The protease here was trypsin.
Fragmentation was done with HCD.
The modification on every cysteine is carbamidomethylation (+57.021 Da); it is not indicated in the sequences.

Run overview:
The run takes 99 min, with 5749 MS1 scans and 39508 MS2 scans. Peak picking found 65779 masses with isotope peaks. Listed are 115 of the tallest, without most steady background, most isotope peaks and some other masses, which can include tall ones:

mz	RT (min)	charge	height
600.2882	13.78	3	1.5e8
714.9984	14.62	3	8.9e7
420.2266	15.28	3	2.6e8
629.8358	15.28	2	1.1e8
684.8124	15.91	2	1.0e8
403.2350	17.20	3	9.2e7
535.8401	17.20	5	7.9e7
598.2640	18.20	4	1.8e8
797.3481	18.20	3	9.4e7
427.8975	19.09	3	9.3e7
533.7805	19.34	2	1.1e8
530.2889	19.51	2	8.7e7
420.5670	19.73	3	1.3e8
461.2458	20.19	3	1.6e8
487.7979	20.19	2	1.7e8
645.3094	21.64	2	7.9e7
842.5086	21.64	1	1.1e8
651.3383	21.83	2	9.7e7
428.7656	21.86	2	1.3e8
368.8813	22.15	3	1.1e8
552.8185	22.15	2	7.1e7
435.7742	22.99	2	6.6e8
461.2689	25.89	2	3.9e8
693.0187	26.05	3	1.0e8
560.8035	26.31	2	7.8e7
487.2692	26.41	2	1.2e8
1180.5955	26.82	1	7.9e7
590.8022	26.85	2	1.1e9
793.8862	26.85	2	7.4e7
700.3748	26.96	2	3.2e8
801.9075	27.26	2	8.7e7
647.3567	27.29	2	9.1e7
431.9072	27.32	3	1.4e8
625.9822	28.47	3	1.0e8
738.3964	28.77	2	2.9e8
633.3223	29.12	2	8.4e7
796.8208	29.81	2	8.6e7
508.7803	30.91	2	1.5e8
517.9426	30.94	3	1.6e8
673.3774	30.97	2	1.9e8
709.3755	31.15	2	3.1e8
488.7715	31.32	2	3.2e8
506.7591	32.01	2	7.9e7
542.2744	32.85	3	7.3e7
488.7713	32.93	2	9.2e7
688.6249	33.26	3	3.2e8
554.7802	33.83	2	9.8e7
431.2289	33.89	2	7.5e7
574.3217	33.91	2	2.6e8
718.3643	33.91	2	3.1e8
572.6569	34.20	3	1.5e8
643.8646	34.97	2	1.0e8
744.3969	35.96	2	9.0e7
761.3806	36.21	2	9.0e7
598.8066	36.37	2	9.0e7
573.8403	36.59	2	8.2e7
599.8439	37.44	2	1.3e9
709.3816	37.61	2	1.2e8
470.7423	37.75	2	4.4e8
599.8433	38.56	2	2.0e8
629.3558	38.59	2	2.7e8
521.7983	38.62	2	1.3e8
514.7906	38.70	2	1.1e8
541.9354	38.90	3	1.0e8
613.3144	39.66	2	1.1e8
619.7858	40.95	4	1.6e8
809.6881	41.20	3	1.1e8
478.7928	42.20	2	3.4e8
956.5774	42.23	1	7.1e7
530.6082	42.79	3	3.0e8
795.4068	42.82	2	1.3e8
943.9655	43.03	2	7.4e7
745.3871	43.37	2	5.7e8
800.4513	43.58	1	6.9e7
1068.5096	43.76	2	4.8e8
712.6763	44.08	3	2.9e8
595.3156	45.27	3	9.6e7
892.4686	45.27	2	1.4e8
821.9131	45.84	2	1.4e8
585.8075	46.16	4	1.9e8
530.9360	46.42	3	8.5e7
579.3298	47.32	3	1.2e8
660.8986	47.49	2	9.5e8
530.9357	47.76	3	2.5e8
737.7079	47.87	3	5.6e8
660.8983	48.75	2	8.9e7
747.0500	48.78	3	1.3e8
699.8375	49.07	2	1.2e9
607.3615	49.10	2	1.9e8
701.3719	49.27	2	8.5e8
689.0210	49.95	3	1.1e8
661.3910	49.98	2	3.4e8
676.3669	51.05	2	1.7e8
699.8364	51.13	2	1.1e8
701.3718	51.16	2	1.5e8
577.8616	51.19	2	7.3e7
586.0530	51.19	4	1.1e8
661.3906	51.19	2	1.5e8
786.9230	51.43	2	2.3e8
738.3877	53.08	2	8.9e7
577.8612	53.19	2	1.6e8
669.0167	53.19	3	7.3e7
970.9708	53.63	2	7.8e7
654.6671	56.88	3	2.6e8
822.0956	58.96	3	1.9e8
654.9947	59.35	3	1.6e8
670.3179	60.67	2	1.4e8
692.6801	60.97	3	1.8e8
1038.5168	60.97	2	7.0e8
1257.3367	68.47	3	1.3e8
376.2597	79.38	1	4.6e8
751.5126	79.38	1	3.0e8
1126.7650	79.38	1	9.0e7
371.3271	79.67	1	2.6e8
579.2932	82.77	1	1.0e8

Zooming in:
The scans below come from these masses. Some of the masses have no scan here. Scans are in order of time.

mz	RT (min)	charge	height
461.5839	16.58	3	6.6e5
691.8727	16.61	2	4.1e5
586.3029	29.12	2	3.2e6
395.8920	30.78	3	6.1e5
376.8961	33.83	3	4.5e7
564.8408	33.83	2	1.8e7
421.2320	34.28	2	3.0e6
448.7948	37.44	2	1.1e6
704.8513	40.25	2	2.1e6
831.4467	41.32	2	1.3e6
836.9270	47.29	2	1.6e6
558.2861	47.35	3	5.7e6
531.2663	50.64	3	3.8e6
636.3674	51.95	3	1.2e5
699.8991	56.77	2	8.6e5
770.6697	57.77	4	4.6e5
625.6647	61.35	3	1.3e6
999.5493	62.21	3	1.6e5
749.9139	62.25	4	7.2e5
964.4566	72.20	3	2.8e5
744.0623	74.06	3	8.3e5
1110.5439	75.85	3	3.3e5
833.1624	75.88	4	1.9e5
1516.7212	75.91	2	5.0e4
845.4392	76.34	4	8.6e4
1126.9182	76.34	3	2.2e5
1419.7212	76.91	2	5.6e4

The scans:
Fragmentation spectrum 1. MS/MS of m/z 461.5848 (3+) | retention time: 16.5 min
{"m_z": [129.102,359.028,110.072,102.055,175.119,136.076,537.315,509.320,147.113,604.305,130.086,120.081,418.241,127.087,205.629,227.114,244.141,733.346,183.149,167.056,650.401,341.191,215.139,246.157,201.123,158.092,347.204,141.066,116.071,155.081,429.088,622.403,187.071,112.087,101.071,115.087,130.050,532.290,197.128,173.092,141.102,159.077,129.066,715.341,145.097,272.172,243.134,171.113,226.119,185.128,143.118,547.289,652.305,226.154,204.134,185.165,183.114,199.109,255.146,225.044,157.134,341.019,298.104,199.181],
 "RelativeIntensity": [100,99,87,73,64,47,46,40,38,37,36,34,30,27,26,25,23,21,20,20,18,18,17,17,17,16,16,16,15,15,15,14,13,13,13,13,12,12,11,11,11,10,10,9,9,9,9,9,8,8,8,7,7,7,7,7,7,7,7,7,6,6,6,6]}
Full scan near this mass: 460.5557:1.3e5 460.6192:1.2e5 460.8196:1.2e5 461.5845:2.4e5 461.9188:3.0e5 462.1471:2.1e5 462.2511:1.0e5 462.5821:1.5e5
Fragment annotation: y1 +R = 175.12, y2 +A = 246.16, y3 +T = 347.20, y4 +A = 418.24, y5 +E = 547.29, y6 +G = 604.31, y7 +E = 733.35, b2 +SR = 244.14, b3 +P = 341.19, b5 +PV = 537.32, b6 +L = 650.40, y1-NH3 = 158.09, y7-H2O = 715.34, b2-NH3 = 227.11, a5 = 509.32, a6 = 622.40, immonium E = 102.06, immonium R-NH3 = 112.09
ID: SRPPVLEGEATAR
Conf.: 99%

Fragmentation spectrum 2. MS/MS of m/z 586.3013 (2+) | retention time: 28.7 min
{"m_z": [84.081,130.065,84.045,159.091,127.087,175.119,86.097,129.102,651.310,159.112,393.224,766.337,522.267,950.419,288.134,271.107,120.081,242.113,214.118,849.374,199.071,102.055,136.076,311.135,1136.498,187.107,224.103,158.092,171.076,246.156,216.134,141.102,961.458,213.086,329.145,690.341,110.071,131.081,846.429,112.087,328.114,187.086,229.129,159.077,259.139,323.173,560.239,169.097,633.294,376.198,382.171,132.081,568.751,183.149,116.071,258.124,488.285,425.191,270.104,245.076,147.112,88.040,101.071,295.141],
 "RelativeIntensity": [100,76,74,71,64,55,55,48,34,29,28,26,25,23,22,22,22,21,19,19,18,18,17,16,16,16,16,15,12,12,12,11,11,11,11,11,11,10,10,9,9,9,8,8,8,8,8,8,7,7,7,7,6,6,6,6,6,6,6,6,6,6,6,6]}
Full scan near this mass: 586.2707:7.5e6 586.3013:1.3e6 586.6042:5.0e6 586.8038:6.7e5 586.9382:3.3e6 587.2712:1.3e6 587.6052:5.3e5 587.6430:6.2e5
Fragment annotation: y1 +R = 175.12, y4 +EAL = 488.29, y6 +SD = 690.34, y8 +GV = 846.43, y9 +D = 961.46, y1-NH3 = 158.09, a2 = 183.15, immonium E-H2O = 84.05, immonium L/I = 86.10, immonium D = 88.04, immonium E = 102.06, immonium R-NH3 = 112.09
ID: LPDGVSDEALR
Conf.: 90%

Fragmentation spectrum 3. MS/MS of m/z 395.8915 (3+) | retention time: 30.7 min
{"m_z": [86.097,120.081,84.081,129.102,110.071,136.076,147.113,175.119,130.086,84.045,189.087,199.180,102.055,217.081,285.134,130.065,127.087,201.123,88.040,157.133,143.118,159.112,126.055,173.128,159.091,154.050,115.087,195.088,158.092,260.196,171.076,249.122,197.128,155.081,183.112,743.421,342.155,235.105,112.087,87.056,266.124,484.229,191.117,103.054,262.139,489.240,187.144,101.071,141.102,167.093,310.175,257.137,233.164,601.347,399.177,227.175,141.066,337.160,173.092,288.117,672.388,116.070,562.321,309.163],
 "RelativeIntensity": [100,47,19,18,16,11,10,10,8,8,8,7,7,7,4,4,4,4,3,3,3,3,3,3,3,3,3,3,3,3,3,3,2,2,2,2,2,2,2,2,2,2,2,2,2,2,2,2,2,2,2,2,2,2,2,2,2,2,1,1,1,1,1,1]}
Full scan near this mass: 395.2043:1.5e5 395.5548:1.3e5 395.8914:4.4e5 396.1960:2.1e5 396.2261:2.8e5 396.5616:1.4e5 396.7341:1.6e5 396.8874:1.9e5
Fragment annotation: y1 +K = 147.11, y2 +L = 260.20, y5 +GHF = 601.35, y6 +A = 672.39, y7 +A = 743.42, b2 +IL = 227.18, y1-H2O = 129.10, y1-NH3 = 130.09, a2 = 199.18, int(GH-CO) = 167.09, int(LS-CO) = 173.13, int(LS-H2O) = 183.11, int(SE-CO) = 189.09, int(GH) = 195.09, int(LS) = 201.12, int(SE) = 217.08, int(HF-CO) = 257.14, int(AGH) = 266.12, int(HF) = 285.13, int(SEA) = 288.12, int(AAGH) = 337.16, int(GHF) = 342.16, immonium E-H2O = 84.05, immonium K-NH3 = 84.08, immonium L/I = 86.10, immonium E = 102.06, immonium H = 110.07, immonium F = 120.08
ID: ILSEAAGHFLK
Conf.: 98%

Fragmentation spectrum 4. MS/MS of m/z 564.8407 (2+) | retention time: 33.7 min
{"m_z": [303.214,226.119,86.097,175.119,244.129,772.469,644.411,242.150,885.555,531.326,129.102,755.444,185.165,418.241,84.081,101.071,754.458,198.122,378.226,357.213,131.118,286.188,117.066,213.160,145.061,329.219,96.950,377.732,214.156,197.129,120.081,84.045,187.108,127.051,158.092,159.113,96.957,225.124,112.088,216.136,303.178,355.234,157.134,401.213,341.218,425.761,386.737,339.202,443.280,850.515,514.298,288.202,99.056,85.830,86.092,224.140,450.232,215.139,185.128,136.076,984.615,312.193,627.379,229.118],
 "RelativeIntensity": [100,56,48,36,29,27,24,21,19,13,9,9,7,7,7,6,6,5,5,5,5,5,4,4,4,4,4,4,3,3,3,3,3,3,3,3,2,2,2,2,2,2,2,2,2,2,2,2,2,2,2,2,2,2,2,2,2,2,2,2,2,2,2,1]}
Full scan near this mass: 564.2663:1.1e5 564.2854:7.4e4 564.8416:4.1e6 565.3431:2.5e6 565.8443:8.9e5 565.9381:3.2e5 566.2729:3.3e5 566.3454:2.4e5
Fragment annotation: y1 +R = 175.12, y2 +K = 303.21, y3 +D = 418.24, y4 +L = 531.33, y5 +I = 644.41, y6 +Q = 772.47, y6++ = 386.74, y7 +L = 885.56, y7++ = 443.28, y8 +V = 984.62, b2 +GS = 145.06, b3 +V = 244.13, b4 +L = 357.21, y1-NH3 = 158.09, y2-NH3 = 286.19, y3-NH3 = 401.21, y4-NH3 = 514.30, y5-NH3 = 627.38, y6-H2O = 754.46, y6-NH3 = 755.44, y6-H2O++ = 377.73, y6-NH3++ = 378.23, b2-H2O = 127.05, b3-H2O = 226.12, b4-H2O = 339.20, a2 = 117.07, a3 = 216.14, a4 = 329.22, int(SV-CO) = 159.11, int(VL-CO) = 185.17, int(SV) = 187.11, int(VL) = 213.16, int(LQ-CO) = 214.16, int(LD) = 229.12, int(LQ) = 242.15, int(VLQ) = 341.22, int(LQI) = 355.23, immonium Q-NH3 = 84.05, immonium K-NH3 = 84.08, immonium L/I = 86.10, immonium Q = 101.07, immonium R-NH3 = 112.09
ID: GSVLQILDKR
Conf.: 99%

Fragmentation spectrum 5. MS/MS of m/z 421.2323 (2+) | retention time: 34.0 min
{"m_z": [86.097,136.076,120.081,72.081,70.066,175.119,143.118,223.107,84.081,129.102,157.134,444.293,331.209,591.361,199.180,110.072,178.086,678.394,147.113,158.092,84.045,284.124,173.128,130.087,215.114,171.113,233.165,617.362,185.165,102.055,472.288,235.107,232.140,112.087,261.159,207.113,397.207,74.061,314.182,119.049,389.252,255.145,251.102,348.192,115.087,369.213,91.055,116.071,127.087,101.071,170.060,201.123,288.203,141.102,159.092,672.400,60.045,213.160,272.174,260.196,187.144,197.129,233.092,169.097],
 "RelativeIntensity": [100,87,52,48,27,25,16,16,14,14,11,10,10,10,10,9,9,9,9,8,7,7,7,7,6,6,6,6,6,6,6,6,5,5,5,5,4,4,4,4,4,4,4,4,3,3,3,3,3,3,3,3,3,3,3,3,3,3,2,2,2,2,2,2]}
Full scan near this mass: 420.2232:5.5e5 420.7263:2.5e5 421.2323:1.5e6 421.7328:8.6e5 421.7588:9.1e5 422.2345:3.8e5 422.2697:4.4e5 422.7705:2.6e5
Fragment annotation: y1 +R = 175.12, y2 +G = 232.14, y3 +V = 331.21, y4 +L = 444.29, y5 +F = 591.36, y6 +S = 678.39, b2 +YS = 251.10, y1-NH3 = 158.09, y2-NH3 = 215.11, y3-NH3 = 314.18, b2-H2O = 233.09, a2 = 223.11, int(LV-CO) = 185.17, int(SF-CO) = 207.11, int(LV) = 213.16, int(FL-CO) = 233.17, int(SF) = 235.11, int(FL) = 261.16, int(SFL) = 348.19, immonium S = 60.05, immonium V = 72.08, immonium L/I = 86.10, immonium R-NH3 = 112.09, immonium F = 120.08, immonium Y = 136.08
ID: YSFLVGR
Conf.: 99%

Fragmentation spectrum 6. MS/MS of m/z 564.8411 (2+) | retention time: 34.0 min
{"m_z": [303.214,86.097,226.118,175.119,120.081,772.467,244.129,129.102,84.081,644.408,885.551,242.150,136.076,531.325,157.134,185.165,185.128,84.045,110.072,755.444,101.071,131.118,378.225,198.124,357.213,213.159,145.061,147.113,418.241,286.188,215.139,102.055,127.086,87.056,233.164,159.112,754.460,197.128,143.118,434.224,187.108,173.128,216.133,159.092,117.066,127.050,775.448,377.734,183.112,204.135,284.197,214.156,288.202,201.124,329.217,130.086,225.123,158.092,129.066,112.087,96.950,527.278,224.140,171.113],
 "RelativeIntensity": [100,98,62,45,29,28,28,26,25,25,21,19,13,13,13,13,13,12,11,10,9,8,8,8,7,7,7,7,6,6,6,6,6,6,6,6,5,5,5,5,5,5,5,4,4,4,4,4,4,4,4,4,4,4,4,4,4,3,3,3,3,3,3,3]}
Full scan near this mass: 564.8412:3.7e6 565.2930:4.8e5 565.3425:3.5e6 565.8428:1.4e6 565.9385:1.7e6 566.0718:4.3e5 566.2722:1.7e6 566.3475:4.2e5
The same precursor as scan 4 and at about the same time. Shared peaks include that scan's b4, y1, y2, y3, y4, y5, y6 and y7.
Fragment annotation: y1 +R = 175.12, y2 +K = 303.21, y3 +D = 418.24, y4 +L = 531.33, y5 +I = 644.41, y6 +Q = 772.47, y7 +L = 885.55, b2 +GS = 145.06, b3 +V = 244.13, b4 +L = 357.21, y1-NH3 = 158.09, y2-NH3 = 286.19, y6-H2O = 754.46, y6-NH3 = 755.44, y6-H2O++ = 377.73, y6-NH3++ = 378.23, b2-H2O = 127.05, b3-H2O = 226.12, a2 = 117.07, a3 = 216.13, a4 = 329.22, int(SV-CO) = 159.11, int(VL-CO) = 185.17, int(SV) = 187.11, int(VL) = 213.16, int(LQ-CO) = 214.16, int(LQ) = 242.15, immonium Q-NH3 = 84.05, immonium K-NH3 = 84.08, immonium L/I = 86.10, immonium Q = 101.07, immonium R-NH3 = 112.09
ID: GSVLQILDKR
Conf.: 99%

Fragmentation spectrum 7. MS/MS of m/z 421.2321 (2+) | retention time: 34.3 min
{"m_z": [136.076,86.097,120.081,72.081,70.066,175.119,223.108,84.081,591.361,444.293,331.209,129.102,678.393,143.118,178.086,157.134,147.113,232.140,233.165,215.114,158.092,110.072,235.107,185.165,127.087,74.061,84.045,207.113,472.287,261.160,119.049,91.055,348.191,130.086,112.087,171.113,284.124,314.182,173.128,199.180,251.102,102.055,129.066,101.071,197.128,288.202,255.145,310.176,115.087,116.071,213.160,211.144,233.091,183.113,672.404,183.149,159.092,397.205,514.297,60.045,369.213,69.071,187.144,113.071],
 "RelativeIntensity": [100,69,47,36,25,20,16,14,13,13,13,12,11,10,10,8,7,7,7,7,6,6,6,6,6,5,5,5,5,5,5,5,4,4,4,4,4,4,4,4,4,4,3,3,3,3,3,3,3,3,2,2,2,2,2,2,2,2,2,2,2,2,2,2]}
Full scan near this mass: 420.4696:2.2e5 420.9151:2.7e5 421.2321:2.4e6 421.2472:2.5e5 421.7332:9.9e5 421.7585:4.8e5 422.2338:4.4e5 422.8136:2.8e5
The same precursor as scan 5 and at about the same time. Recurring here: that scan's b2, y1, y2, y3, y4, y5 and y6.
Fragment annotation: y1 +R = 175.12, y2 +G = 232.14, y3 +V = 331.21, y4 +L = 444.29, y5 +F = 591.36, y6 +S = 678.39, b2 +YS = 251.10, y1-NH3 = 158.09, y2-NH3 = 215.11, y3-NH3 = 314.18, b2-H2O = 233.09, a2 = 223.11, int(LV-CO) = 185.17, int(SF-CO) = 207.11, int(LV) = 213.16, int(FL-CO) = 233.17, int(SF) = 235.11, int(FL) = 261.16, int(SFL) = 348.19, immonium S = 60.05, immonium V = 72.08, immonium L/I = 86.10, immonium R-NH3 = 112.09, immonium F = 120.08, immonium Y = 136.08
ID: YSFLVGR
Conf.: 99%

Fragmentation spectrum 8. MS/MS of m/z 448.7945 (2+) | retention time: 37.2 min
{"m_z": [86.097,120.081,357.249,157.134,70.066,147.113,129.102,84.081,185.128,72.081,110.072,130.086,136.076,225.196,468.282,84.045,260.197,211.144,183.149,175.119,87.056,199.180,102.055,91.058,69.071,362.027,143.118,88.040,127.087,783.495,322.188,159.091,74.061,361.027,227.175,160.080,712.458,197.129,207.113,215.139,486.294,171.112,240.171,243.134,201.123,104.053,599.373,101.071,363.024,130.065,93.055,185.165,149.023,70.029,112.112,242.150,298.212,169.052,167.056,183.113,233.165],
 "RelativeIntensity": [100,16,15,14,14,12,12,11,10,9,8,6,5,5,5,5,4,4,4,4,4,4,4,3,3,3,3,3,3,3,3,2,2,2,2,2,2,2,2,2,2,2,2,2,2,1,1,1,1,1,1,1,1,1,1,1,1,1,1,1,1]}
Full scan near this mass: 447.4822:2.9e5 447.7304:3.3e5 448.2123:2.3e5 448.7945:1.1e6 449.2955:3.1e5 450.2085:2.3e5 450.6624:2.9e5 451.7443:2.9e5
Fragment annotation: y1 +K = 147.11, y2 +L = 260.20, y3 +P = 357.25, y4 +E = 486.29, y5 +I = 599.37, y6 +L = 712.46, y7 +A = 783.50, b2 +IA = 185.13, b3 +L = 298.21, y1-H2O = 129.10, y1-NH3 = 130.09, y4-H2O = 468.28, a2 = 157.13, int(PL-CO) = 183.15, int(LI-CO) = 199.18, int(PL) = 211.14, int(IE-CO) = 215.14, int(LI) = 227.18, int(IE) = 243.13, immonium P = 70.07, immonium E-H2O = 84.05, immonium K-NH3 = 84.08, immonium L/I = 86.10, immonium E = 102.06
ID: IALIEPLK
Conf.: 99%

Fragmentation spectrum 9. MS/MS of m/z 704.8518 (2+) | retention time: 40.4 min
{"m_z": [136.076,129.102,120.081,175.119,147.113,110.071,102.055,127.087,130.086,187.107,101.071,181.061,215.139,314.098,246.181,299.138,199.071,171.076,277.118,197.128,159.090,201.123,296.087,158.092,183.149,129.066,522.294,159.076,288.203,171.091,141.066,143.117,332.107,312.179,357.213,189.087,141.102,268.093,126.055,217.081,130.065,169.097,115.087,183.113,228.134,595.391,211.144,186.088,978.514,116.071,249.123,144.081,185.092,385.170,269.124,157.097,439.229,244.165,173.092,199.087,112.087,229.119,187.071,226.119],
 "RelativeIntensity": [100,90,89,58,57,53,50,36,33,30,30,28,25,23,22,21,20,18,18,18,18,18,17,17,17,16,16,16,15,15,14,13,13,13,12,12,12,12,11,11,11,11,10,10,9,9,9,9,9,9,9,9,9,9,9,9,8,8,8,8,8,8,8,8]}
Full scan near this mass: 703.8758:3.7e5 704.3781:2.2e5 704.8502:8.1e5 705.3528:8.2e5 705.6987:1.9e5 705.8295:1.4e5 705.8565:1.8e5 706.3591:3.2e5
Fragment annotation: y1 +K = 147.11, y2 +V = 246.18, y4 +FE = 522.29, y10 = 978.51, b2 +ES = 217.08, b3 +D = 332.11, y1-H2O = 129.10, y1-NH3 = 130.09, y3-H2O = 357.21, b2-H2O = 199.07, b3-H2O = 314.10, a1 = 102.06, a2 = 189.09, int(GAG) = 186.09, immonium F = 120.08
ID: ESDVGTGAGLFEVK
Conf.: 90%

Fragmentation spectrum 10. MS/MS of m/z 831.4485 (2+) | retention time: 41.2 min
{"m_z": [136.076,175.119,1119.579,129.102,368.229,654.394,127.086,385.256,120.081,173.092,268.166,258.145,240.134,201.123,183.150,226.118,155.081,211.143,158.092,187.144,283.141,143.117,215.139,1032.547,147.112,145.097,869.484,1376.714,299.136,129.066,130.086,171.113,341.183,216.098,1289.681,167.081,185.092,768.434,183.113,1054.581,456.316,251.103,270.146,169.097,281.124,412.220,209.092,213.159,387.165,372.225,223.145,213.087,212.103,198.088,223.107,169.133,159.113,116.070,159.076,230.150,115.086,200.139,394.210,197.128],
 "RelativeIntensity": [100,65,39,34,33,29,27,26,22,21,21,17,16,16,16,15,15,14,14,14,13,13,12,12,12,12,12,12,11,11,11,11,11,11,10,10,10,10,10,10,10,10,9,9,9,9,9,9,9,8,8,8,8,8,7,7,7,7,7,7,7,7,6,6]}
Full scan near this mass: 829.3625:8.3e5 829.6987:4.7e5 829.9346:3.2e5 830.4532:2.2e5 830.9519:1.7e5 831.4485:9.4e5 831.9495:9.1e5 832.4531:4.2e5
Fragment annotation: y1 +R = 175.12, y3 +PL = 385.26, y6 +PAT = 654.39, y7 +N = 768.43, y8 +T = 869.48, y9 +Y = 1032.55, y10 +S = 1119.58, y12 +GI = 1289.68, y13 +S = 1376.71, b2 +AT = 173.09, y1-NH3 = 158.09, y3-NH3 = 368.23, b2-H2O = 155.08, b3-H2O = 268.17, b5-H2O = 412.22, a2 = 145.10, int(GI-CO) = 143.12, int(PA) = 169.10, int(GI) = 171.11, int(LS-H2O) = 183.11, int(PL-CO) = 183.15, int(TL-CO) = 187.14, int(TL-H2O) = 197.13, int(TN-H2O) = 198.09, int(LS) = 201.12, int(PL) = 211.14, int(NP) = 212.10, int(TL) = 215.14, int(TN) = 216.10, int(SY-CO) = 223.11, int(LSG-H2O) = 240.13, int(SY) = 251.10, int(LSG) = 258.15, int(PAT) = 270.15, int(NPA) = 283.14, immonium Y = 136.08
ID: ATLSGISYTNPATPLR
Conf.: 99%

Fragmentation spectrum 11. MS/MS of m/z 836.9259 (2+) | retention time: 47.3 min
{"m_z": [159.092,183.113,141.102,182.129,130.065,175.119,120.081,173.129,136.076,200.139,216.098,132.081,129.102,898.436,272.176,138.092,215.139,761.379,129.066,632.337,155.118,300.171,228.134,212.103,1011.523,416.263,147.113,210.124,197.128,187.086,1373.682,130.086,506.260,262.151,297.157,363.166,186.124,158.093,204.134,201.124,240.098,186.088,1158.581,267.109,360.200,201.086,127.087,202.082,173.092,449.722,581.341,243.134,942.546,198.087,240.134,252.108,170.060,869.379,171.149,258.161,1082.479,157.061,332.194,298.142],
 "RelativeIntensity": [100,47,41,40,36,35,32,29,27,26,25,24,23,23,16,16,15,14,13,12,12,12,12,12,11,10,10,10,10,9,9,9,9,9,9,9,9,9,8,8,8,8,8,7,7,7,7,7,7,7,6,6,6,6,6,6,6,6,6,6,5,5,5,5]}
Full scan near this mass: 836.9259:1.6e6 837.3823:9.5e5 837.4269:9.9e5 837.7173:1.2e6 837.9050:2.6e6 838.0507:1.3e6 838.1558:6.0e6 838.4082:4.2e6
Fragment annotation: y1 +R = 175.12, y4 +AGL = 416.26, y6 +SE = 632.34, y7 +E = 761.38, y8 +H = 898.44, y8++ = 449.72, y9 +L = 1011.52, y9++ = 506.26, y10 +F = 1158.58, y12 +SQ = 1373.68, b2 +IW = 300.17, y1-NH3 = 158.09, a2 = 272.18, int(SQF) = 363.17, immonium F = 120.08, immonium W = 159.09
ID: IWSQFLHESEAGLR
Conf.: 98%

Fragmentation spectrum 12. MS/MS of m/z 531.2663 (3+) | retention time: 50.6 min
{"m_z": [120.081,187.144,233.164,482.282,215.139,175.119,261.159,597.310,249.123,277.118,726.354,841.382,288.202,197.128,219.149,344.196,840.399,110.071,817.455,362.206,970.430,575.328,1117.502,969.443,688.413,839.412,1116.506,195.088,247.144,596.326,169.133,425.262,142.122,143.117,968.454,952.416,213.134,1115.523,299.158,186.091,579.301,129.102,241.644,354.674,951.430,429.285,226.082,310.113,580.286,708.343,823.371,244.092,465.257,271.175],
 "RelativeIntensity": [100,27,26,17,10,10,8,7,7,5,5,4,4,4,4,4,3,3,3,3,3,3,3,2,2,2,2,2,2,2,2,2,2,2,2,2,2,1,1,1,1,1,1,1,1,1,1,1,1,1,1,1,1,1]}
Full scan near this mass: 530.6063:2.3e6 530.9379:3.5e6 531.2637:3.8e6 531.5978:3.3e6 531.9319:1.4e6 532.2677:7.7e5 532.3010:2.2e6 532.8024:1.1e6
Fragment annotation: y1 +R = 175.12, y3 +LH = 425.26, y3++ = 213.13, y6 +DYH = 840.40, y7 +E = 969.44, y8 +M[+15.9949] = 1116.51, y6-NH3 = 823.37, y7-H2O = 951.43, y7-NH3 = 952.42, immonium H = 110.07, immonium F = 120.08, y8 iso1 = 1117.50
ID: FKKAM[+15.9949]EDYHLHR as its M+1 isotope
Conf.: 35%

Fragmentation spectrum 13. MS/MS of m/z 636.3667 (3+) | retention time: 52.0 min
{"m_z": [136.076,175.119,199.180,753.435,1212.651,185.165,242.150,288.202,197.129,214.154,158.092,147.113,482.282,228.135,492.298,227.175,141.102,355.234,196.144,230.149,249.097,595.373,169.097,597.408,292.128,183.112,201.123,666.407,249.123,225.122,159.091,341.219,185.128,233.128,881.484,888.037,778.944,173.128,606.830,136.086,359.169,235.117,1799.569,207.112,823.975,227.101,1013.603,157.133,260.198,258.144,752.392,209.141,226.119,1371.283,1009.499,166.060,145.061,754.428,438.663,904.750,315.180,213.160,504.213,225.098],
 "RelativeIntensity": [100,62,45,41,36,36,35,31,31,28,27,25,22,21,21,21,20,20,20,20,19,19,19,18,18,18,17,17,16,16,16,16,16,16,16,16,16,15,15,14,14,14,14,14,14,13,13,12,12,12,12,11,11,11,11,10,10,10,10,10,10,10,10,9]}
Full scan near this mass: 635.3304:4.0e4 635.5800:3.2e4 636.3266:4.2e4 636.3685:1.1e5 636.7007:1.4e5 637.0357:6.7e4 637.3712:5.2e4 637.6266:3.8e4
Fragment annotation: y1 +R = 175.12, y2 +I = 288.20, y4 +GH = 482.28, y5 +L = 595.37, y6 +A = 666.41, y7 +S = 753.44, y8 +Q = 881.48, y11 +PAY = 1212.65, y11++ = 606.83, b2 +LL = 227.18, b3 +Q = 355.23, y1-NH3 = 158.09, y4-NH3++ = 233.13, a2 = 199.18, int(ALG) = 242.15, int(QIV) = 341.22, immonium Y = 136.08
ID: LLQIVQPAYQSALGHIR
Conf.: 50%
Also possible: LLQLVQPAYQSALGHIR (50%)
These differ only by I and L, which have the same mass.

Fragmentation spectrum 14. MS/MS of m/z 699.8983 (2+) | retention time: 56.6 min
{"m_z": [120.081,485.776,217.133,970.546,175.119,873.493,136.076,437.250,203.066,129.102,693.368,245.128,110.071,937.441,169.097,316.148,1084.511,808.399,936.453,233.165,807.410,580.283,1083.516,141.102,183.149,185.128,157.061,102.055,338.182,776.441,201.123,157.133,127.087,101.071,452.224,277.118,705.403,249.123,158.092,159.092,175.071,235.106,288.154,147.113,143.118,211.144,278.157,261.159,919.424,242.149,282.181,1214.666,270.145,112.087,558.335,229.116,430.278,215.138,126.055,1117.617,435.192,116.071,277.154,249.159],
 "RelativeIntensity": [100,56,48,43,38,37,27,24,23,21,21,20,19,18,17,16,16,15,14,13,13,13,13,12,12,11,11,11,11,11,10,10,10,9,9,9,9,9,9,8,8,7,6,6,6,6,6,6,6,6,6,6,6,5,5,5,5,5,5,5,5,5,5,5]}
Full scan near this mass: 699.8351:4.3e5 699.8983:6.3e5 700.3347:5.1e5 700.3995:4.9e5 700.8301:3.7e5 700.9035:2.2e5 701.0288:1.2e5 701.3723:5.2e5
Fragment annotation: y1 +R = 175.12, y4 +AIA = 430.28, y5 +Q = 558.34, y6 +F = 705.40, y7 +A = 776.44, y8 +P = 873.49, y8++ = 437.25, y9 +P = 970.55, y9++ = 485.78, y10 +F = 1117.62, y11 +P = 1214.67, b2 +IA = 185.13, b3 +P = 282.18, y1-NH3 = 158.09, a2 = 157.13, int(AP-CO) = 141.10, int(AP) = 169.10, int(PF-CO) = 217.13, int(PF) = 245.13, immonium Q = 101.07, immonium R-NH3 = 112.09, immonium F = 120.08
ID: IAPFPPAFQAIAR
Conf.: 99%
Further peaks fit a co-eluting peptide: SDLFENLQNYR/2 at m/z 699.83, with b2 = 203.07, b3 = 316.15, y2 = 338.18, y3 = 452.22, y4 = 580.28, y5 = 693.37, y6 = 807.41, y7 = 936.45, y8 = 1083.52

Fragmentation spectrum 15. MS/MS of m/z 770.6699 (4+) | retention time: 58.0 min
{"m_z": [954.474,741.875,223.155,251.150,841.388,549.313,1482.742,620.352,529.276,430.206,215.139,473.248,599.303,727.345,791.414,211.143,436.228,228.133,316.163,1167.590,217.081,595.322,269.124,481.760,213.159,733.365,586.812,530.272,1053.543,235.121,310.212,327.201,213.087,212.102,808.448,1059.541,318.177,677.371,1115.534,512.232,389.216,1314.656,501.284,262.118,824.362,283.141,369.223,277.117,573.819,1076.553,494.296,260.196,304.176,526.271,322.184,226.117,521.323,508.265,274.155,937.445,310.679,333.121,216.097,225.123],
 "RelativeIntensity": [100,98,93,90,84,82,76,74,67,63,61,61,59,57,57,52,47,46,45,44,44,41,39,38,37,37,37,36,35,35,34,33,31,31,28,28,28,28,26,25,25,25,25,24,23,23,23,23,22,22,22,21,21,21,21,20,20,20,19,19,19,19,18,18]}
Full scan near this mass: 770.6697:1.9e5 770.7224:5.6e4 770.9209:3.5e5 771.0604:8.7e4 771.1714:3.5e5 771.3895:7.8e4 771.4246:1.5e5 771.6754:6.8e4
Fragment annotation: none
ID: unassigned

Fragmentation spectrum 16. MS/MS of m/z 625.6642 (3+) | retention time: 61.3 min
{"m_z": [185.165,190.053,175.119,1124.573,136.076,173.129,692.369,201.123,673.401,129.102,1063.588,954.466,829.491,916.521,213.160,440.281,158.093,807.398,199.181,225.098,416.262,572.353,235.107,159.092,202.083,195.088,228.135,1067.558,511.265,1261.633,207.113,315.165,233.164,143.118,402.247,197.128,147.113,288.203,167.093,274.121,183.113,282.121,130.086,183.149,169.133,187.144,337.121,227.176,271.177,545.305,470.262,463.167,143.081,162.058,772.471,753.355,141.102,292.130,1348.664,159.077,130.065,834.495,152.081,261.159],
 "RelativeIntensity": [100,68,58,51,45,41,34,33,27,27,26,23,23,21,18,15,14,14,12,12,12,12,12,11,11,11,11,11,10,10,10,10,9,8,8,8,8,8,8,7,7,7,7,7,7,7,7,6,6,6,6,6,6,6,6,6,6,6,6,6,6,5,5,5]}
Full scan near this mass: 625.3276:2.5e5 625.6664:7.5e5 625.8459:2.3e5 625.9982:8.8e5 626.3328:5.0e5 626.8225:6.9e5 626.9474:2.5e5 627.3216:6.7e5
Fragment annotation: y1 +R = 175.12, y2 +L = 288.20, y3 +Q = 416.26, y4 +E = 545.31, y5 +F = 692.37, y6 +D = 807.40, y7 +F = 954.47, y8 +L = 1067.56, y9 +G = 1124.57, y10 +H = 1261.63, y11 +S = 1348.66, b2 +VI = 213.16, y1-NH3 = 158.09, y2-NH3 = 271.18, a2 = 185.17, int(SHG) = 282.12, int(SLN) = 315.17
ID: VISLNSHGLFDFEQLR
Conf.: 99%

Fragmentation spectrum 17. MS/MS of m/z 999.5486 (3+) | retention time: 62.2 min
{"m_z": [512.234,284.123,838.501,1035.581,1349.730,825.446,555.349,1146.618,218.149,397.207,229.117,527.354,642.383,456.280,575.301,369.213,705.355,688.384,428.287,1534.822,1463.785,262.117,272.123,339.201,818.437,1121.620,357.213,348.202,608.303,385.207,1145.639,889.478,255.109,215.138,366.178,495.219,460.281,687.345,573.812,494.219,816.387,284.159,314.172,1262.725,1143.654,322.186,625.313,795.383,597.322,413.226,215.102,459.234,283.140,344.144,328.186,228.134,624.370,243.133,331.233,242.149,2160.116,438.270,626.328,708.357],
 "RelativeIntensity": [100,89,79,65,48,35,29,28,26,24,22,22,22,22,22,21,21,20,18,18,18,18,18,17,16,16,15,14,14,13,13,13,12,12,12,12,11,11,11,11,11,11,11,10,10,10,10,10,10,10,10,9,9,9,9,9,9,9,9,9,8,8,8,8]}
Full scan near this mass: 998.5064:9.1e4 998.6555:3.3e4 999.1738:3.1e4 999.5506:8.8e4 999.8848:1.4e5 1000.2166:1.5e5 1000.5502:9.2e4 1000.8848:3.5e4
Fragment annotation: y2 +AK = 218.15, y3 +I = 331.23, y4 +E = 460.28, y5 +D = 575.30, y6 +I = 688.38, y7 +H = 825.45, y7++ = 413.23, y9 +PI = 1035.58, y13 = 1463.79, y14 +A = 1534.82, b3 +KLD = 357.21, b4 +V = 456.28, b5 +V = 555.35, b6 +S = 642.38, b8 +PV = 838.50, b11 +PAD = 1121.62, b13 +ID = 1349.73, y10-H2O = 1145.64, y10-NH3 = 1146.62, y10-NH3++ = 573.81, b3-H2O = 339.20, b4-H2O = 438.27, b6-H2O = 624.37, a4 = 428.29, a5 = 527.35, int(DV) = 215.10, int(EI-CO) = 215.14, int(VQ) = 228.13, int(LD) = 229.12, int(EI) = 243.13, int(PAD) = 284.12, int(VSP) = 284.16, int(DVV) = 314.17, int(LDV) = 328.19, int(DID) = 344.14, int(PIH) = 348.20, int(HID) = 366.18, int(PADI) = 397.21, int(HIDE) = 495.22, int(PADID) = 512.23, int(PIHIDE) = 705.36
ID: KLDVVSPVPADIDIANSVQPIHIDEIAK
Conf.: 99%

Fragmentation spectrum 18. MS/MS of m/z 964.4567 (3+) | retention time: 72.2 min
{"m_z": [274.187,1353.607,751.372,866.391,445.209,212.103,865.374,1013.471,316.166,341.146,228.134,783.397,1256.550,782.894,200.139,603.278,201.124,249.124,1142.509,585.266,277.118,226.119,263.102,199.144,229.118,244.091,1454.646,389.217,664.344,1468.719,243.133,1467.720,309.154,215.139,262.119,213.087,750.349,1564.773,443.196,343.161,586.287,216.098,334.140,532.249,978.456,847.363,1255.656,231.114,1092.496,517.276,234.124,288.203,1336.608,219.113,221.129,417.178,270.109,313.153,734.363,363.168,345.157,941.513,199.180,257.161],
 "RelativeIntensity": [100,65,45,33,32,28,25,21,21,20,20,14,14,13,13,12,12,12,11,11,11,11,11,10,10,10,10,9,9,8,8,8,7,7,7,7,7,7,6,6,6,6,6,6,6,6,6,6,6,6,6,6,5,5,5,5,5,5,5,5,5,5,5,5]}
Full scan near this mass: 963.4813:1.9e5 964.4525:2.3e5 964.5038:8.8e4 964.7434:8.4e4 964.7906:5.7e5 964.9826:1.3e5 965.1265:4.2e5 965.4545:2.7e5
Fragment annotation: y2 +VR = 274.19, y3 +D = 389.22, y4 +Q = 517.28, y5 +F = 664.34, y6 +S = 751.37, y7 +D = 866.39, y8 +F = 1013.47, y9 +E = 1142.51, y10 +N = 1256.55, y11 +P = 1353.61, y12 +T = 1454.65, b2 +VV = 199.14, y2-NH3 = 257.16, b8-H2O = 783.40, int(LN-CO) = 200.14, int(DL-CO) = 201.12, int(PN) = 212.10, int(NE-CO) = 216.10, int(AF) = 219.11, int(FT-CO) = 221.13, int(LN) = 228.13, int(DL) = 229.12, int(FT-H2O) = 231.11, int(NF-CO) = 234.12, int(NE) = 244.09, int(FT) = 249.12, int(NF) = 262.12, int(FD) = 263.10, int(FE) = 277.12, int(TPN) = 313.15, int(PAF) = 316.17, int(AFD) = 334.14, int(PNE) = 341.15, int(DLN) = 343.16, int(NFT-H2O) = 345.16, int(NFT) = 363.17, int(PAFE) = 445.21, int(PAFESA) = 603.28
ID: VVPAFESAFDLNFTPNEFDSFQDVR
Conf.: 99%

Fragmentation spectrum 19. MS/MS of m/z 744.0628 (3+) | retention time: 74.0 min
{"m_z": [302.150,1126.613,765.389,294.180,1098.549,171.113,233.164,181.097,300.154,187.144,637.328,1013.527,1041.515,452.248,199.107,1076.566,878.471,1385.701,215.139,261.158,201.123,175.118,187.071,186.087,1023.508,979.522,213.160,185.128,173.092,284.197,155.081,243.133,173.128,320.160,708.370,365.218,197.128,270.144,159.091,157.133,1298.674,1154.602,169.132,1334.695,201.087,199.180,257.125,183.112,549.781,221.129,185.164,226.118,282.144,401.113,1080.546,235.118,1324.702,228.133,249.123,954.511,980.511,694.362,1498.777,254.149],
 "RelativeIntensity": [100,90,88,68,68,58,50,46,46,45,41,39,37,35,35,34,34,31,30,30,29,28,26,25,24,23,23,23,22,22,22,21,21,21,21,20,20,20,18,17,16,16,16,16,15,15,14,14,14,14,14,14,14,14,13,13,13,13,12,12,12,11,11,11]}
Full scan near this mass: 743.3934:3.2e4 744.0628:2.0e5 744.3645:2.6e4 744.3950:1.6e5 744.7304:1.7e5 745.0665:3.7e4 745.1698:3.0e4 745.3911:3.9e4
Fragment annotation: none
ID: unidentified

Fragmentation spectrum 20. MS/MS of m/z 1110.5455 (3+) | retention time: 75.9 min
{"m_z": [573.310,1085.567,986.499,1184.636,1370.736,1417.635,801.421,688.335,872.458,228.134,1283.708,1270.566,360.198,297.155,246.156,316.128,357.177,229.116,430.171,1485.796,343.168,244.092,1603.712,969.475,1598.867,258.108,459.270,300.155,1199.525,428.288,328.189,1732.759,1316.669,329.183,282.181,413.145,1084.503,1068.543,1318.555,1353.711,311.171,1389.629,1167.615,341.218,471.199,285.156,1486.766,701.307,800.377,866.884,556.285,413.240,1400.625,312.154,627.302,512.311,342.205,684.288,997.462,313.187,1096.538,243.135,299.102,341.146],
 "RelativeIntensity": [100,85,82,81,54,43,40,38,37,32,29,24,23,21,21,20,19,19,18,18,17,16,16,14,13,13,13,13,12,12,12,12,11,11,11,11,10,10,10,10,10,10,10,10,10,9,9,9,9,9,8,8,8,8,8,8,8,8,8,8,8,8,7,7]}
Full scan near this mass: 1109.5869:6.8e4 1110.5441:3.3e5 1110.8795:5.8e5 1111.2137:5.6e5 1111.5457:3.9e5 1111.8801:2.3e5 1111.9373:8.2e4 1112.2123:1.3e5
Fragment annotation: y2 +AR = 246.16, y3 +N = 360.20, y4 +V = 459.27, y5 +N = 573.31, y6 +D = 688.34, y7 +L = 801.42, y8 +A = 872.46, y9 +N = 986.50, y10 +V = 1085.57, y11 +V = 1184.64, y12 +V = 1283.71, y13 +S = 1370.74, b3 +VGA = 228.13, b4 +E = 357.18, b7 +TEN = 701.31, b8 +V = 800.38, b10 +FH = 1084.50, b11 +D = 1199.53, b12 +A = 1270.57, b13 +F = 1417.64, b14 +W = 1603.71, b15 +E = 1732.76, b15++ = 866.88, y3-NH3 = 343.17, y5-NH3 = 556.29, y9-NH3 = 969.48, y10-NH3 = 1068.54, y11-NH3 = 1167.62, y13-NH3 = 1353.71, b7-NH3 = 684.29, a4 = 329.18, int(LD) = 229.12, int(EN) = 244.09, int(GAE) = 258.11, int(VNA) = 285.16, int(ALD) = 300.16, int(VVN) = 313.19, int(WE) = 316.13, int(WEN) = 430.17, int(FHDA) = 471.20
ID: VGAETENVFHDAFWENLSVVVNALDNVNAR
Conf.: 99%

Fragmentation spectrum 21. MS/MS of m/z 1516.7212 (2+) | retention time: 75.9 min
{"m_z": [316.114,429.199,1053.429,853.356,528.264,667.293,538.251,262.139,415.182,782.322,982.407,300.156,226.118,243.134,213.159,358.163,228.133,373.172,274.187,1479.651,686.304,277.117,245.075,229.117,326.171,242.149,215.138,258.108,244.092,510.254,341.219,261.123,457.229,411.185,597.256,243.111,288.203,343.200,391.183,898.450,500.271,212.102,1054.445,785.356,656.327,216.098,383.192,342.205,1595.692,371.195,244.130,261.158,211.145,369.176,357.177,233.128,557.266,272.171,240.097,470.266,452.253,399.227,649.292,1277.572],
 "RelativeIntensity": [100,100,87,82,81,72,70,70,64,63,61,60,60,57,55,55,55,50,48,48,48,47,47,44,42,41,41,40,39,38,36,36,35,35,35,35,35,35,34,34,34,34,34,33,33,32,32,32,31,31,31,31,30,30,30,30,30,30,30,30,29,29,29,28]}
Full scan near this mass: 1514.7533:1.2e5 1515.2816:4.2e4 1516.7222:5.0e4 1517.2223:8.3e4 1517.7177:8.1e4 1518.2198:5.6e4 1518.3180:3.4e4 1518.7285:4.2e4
Fragment annotation: y2 +DK = 262.14, y3 +E = 391.18, y4 +F = 538.25, y5 +E = 667.29, y6 +D = 782.32, y7 +A = 853.36, y8 +E = 982.41, y9 +A = 1053.43, y13 = 1479.65, b2 +VI = 213.16, b3 +E = 342.21, b4 +D = 457.23, b5 +A = 528.26, b9 = 898.45, y2-H2O = 244.13, y3-H2O = 373.17, b5-H2O = 510.25, a5 = 500.27, int(EGA-H2O) = 240.10, int(GAI) = 242.15, int(EGA) = 258.11, int(DAI) = 300.16, int(EDA) = 316.11, int(IED) = 358.16, int(AIEG) = 371.20, int(IEDA) = 429.20
ID: VIEDAIEGAIQWLDANQLAEADEFEDK
Conf.: 99%

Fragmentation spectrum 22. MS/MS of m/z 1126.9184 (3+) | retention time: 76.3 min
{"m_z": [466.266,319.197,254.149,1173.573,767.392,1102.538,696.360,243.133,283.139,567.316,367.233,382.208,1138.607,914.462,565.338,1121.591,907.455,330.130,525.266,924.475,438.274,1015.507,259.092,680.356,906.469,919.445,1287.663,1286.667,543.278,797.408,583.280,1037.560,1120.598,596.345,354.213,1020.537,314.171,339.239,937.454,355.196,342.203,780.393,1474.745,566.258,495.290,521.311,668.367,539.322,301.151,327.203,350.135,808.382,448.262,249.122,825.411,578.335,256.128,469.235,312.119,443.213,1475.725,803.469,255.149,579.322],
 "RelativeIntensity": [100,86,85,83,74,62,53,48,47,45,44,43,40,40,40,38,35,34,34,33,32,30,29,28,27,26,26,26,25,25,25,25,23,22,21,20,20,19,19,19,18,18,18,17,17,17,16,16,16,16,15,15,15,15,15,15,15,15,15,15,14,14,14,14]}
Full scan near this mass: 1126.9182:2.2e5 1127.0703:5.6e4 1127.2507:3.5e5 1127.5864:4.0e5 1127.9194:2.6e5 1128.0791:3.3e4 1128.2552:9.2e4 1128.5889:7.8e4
Fragment annotation: y3 +TAK = 319.20, y4 +F = 466.27, y5 +V = 565.34, y6 +D = 680.36, y7 +S = 767.39, y8 +F = 914.46, y9 +T = 1015.51, y10 +S = 1102.54, y11 +A = 1173.57, y12 +I = 1286.67, y14 +ST = 1474.75, b2 +EL = 243.13, b3 +V = 342.20, b5 +NS = 543.28, b8 +PAN = 825.41, b9 +V = 924.48, b10 +L = 1037.56, b11 +T = 1138.61, y4-H2O = 448.26, b5-H2O = 525.27, b8-NH3 = 808.38, b9-H2O = 906.47, b9-NH3 = 907.46, b10-NH3 = 1020.54, b11-H2O = 1120.60, b11-NH3 = 1121.59, int(TF) = 249.12, int(PGV) = 254.15, int(SPA) = 256.13, int(EE) = 259.09, int(PAN) = 283.14, int(VNS) = 301.15, int(AEE-H2O) = 312.12, int(LAE) = 314.17, int(LVN) = 327.20, int(AEE) = 330.13, int(FSD) = 350.14, int(TPGV) = 355.20, int(PGVL) = 367.23, int(PANV) = 382.21, int(LAEE) = 443.21, int(PANVL) = 495.29, int(PGVLAE) = 567.32, y12 iso1 = 1287.66
ID: ELVNSPANVLTPGVLAEEASTIASTFSDVFTAK
Conf.: 99%

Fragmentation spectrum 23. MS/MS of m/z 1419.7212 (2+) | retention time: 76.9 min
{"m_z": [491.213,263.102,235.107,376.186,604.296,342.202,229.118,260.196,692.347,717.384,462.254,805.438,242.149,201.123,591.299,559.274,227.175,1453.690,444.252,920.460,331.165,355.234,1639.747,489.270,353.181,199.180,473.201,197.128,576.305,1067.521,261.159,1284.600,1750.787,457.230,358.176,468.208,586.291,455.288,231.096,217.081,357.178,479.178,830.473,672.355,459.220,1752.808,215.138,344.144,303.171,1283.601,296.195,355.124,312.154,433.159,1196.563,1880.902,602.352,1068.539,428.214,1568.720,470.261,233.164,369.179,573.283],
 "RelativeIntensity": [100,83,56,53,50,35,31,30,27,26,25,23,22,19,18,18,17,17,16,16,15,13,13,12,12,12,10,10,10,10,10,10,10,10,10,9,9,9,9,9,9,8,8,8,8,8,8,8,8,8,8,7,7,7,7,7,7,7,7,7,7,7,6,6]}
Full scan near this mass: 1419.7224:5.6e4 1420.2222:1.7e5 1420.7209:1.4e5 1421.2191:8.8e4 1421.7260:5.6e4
Fragment annotation: y2 +LK = 260.20, y4 +SD = 462.25, y5 +E = 591.30, y6 +T = 692.35, y7 +L = 805.44, y8 +D = 920.46, y9 +F = 1067.52, y10 +E = 1196.56, y11 +S = 1283.60, y13 +GL = 1453.69, y14 +D = 1568.72, y15 +A = 1639.75, y17 +LQ = 1880.90, b2 +DF = 263.10, b3 +L = 376.19, b4 +D = 491.21, b5 +I = 604.30, b6 +L = 717.38, b7 +L = 830.47, y4-H2O = 444.25, y5-H2O = 573.28, y16-NH3 = 1750.79, b3-H2O = 358.18, b4-H2O = 473.20, b5-H2O = 586.29, a2 = 235.11, a5 = 576.31, int(LT-H2O) = 197.13, int(IL-CO) = 199.18, int(LS) = 201.12, int(LT) = 215.14, int(SE) = 217.08, int(IL) = 227.18, int(LD) = 229.12, int(TE) = 231.10, int(FL-CO) = 233.16, int(LQ) = 242.15, int(FL) = 261.16, int(LDI) = 342.20, int(LLQ) = 355.23, int(ADGL) = 357.18, int(LQAD) = 428.21, int(LDIL) = 455.29, int(SEFD) = 479.18, int(FLDI) = 489.27, y11 iso1 = 1284.60
ID: DFLDILLQLQADGLSEFDLTESDLK
Conf.: 99%

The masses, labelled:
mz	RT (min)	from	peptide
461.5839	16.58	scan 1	SRPPVLEGEATAR
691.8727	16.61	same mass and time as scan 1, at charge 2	SRPPVLEGEATAR
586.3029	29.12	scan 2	LPDGVSDEALR
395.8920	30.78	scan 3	ILSEAAGHFLK
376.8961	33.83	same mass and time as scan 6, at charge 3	GSVLQILDKR
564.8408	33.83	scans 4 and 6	GSVLQILDKR
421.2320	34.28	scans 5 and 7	YSFLVGR
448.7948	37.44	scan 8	IALIEPLK
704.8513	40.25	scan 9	ESDVGTGAGLFEVK
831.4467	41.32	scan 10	ATLSGISYTNPATPLR
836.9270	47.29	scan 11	IWSQFLHESEAGLR
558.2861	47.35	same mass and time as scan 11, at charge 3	IWSQFLHESEAGLR
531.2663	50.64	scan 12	FKKAM[+15.9949]EDYHLHR as its M+1 isotope (only a guess)
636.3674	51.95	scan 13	LLQIVQPAYQSALGHIR (I or L uncertain)
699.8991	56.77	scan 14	IAPFPPAFQAIAR
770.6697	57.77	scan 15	unlabelled
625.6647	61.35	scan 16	VISLNSHGLFDFEQLR
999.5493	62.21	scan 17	KLDVVSPVPADIDIANSVQPIHIDEIAK
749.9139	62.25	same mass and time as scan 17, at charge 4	KLDVVSPVPADIDIANSVQPIHIDEIAK
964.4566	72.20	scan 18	VVPAFESAFDLNFTPNEFDSFQDVR
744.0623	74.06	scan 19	unlabelled
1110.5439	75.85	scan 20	VGAETENVFHDAFWENLSVVVNALDNVNAR
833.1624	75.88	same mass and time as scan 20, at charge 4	VGAETENVFHDAFWENLSVVVNALDNVNAR
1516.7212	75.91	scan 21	VIEDAIEGAIQWLDANQLAEADEFEDK
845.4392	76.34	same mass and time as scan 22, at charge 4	ELVNSPANVLTPGVLAEEASTIASTFSDVFTAK
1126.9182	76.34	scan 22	ELVNSPANVLTPGVLAEEASTIASTFSDVFTAK
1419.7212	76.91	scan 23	DFLDILLQLQADGLSEFDLTESDLK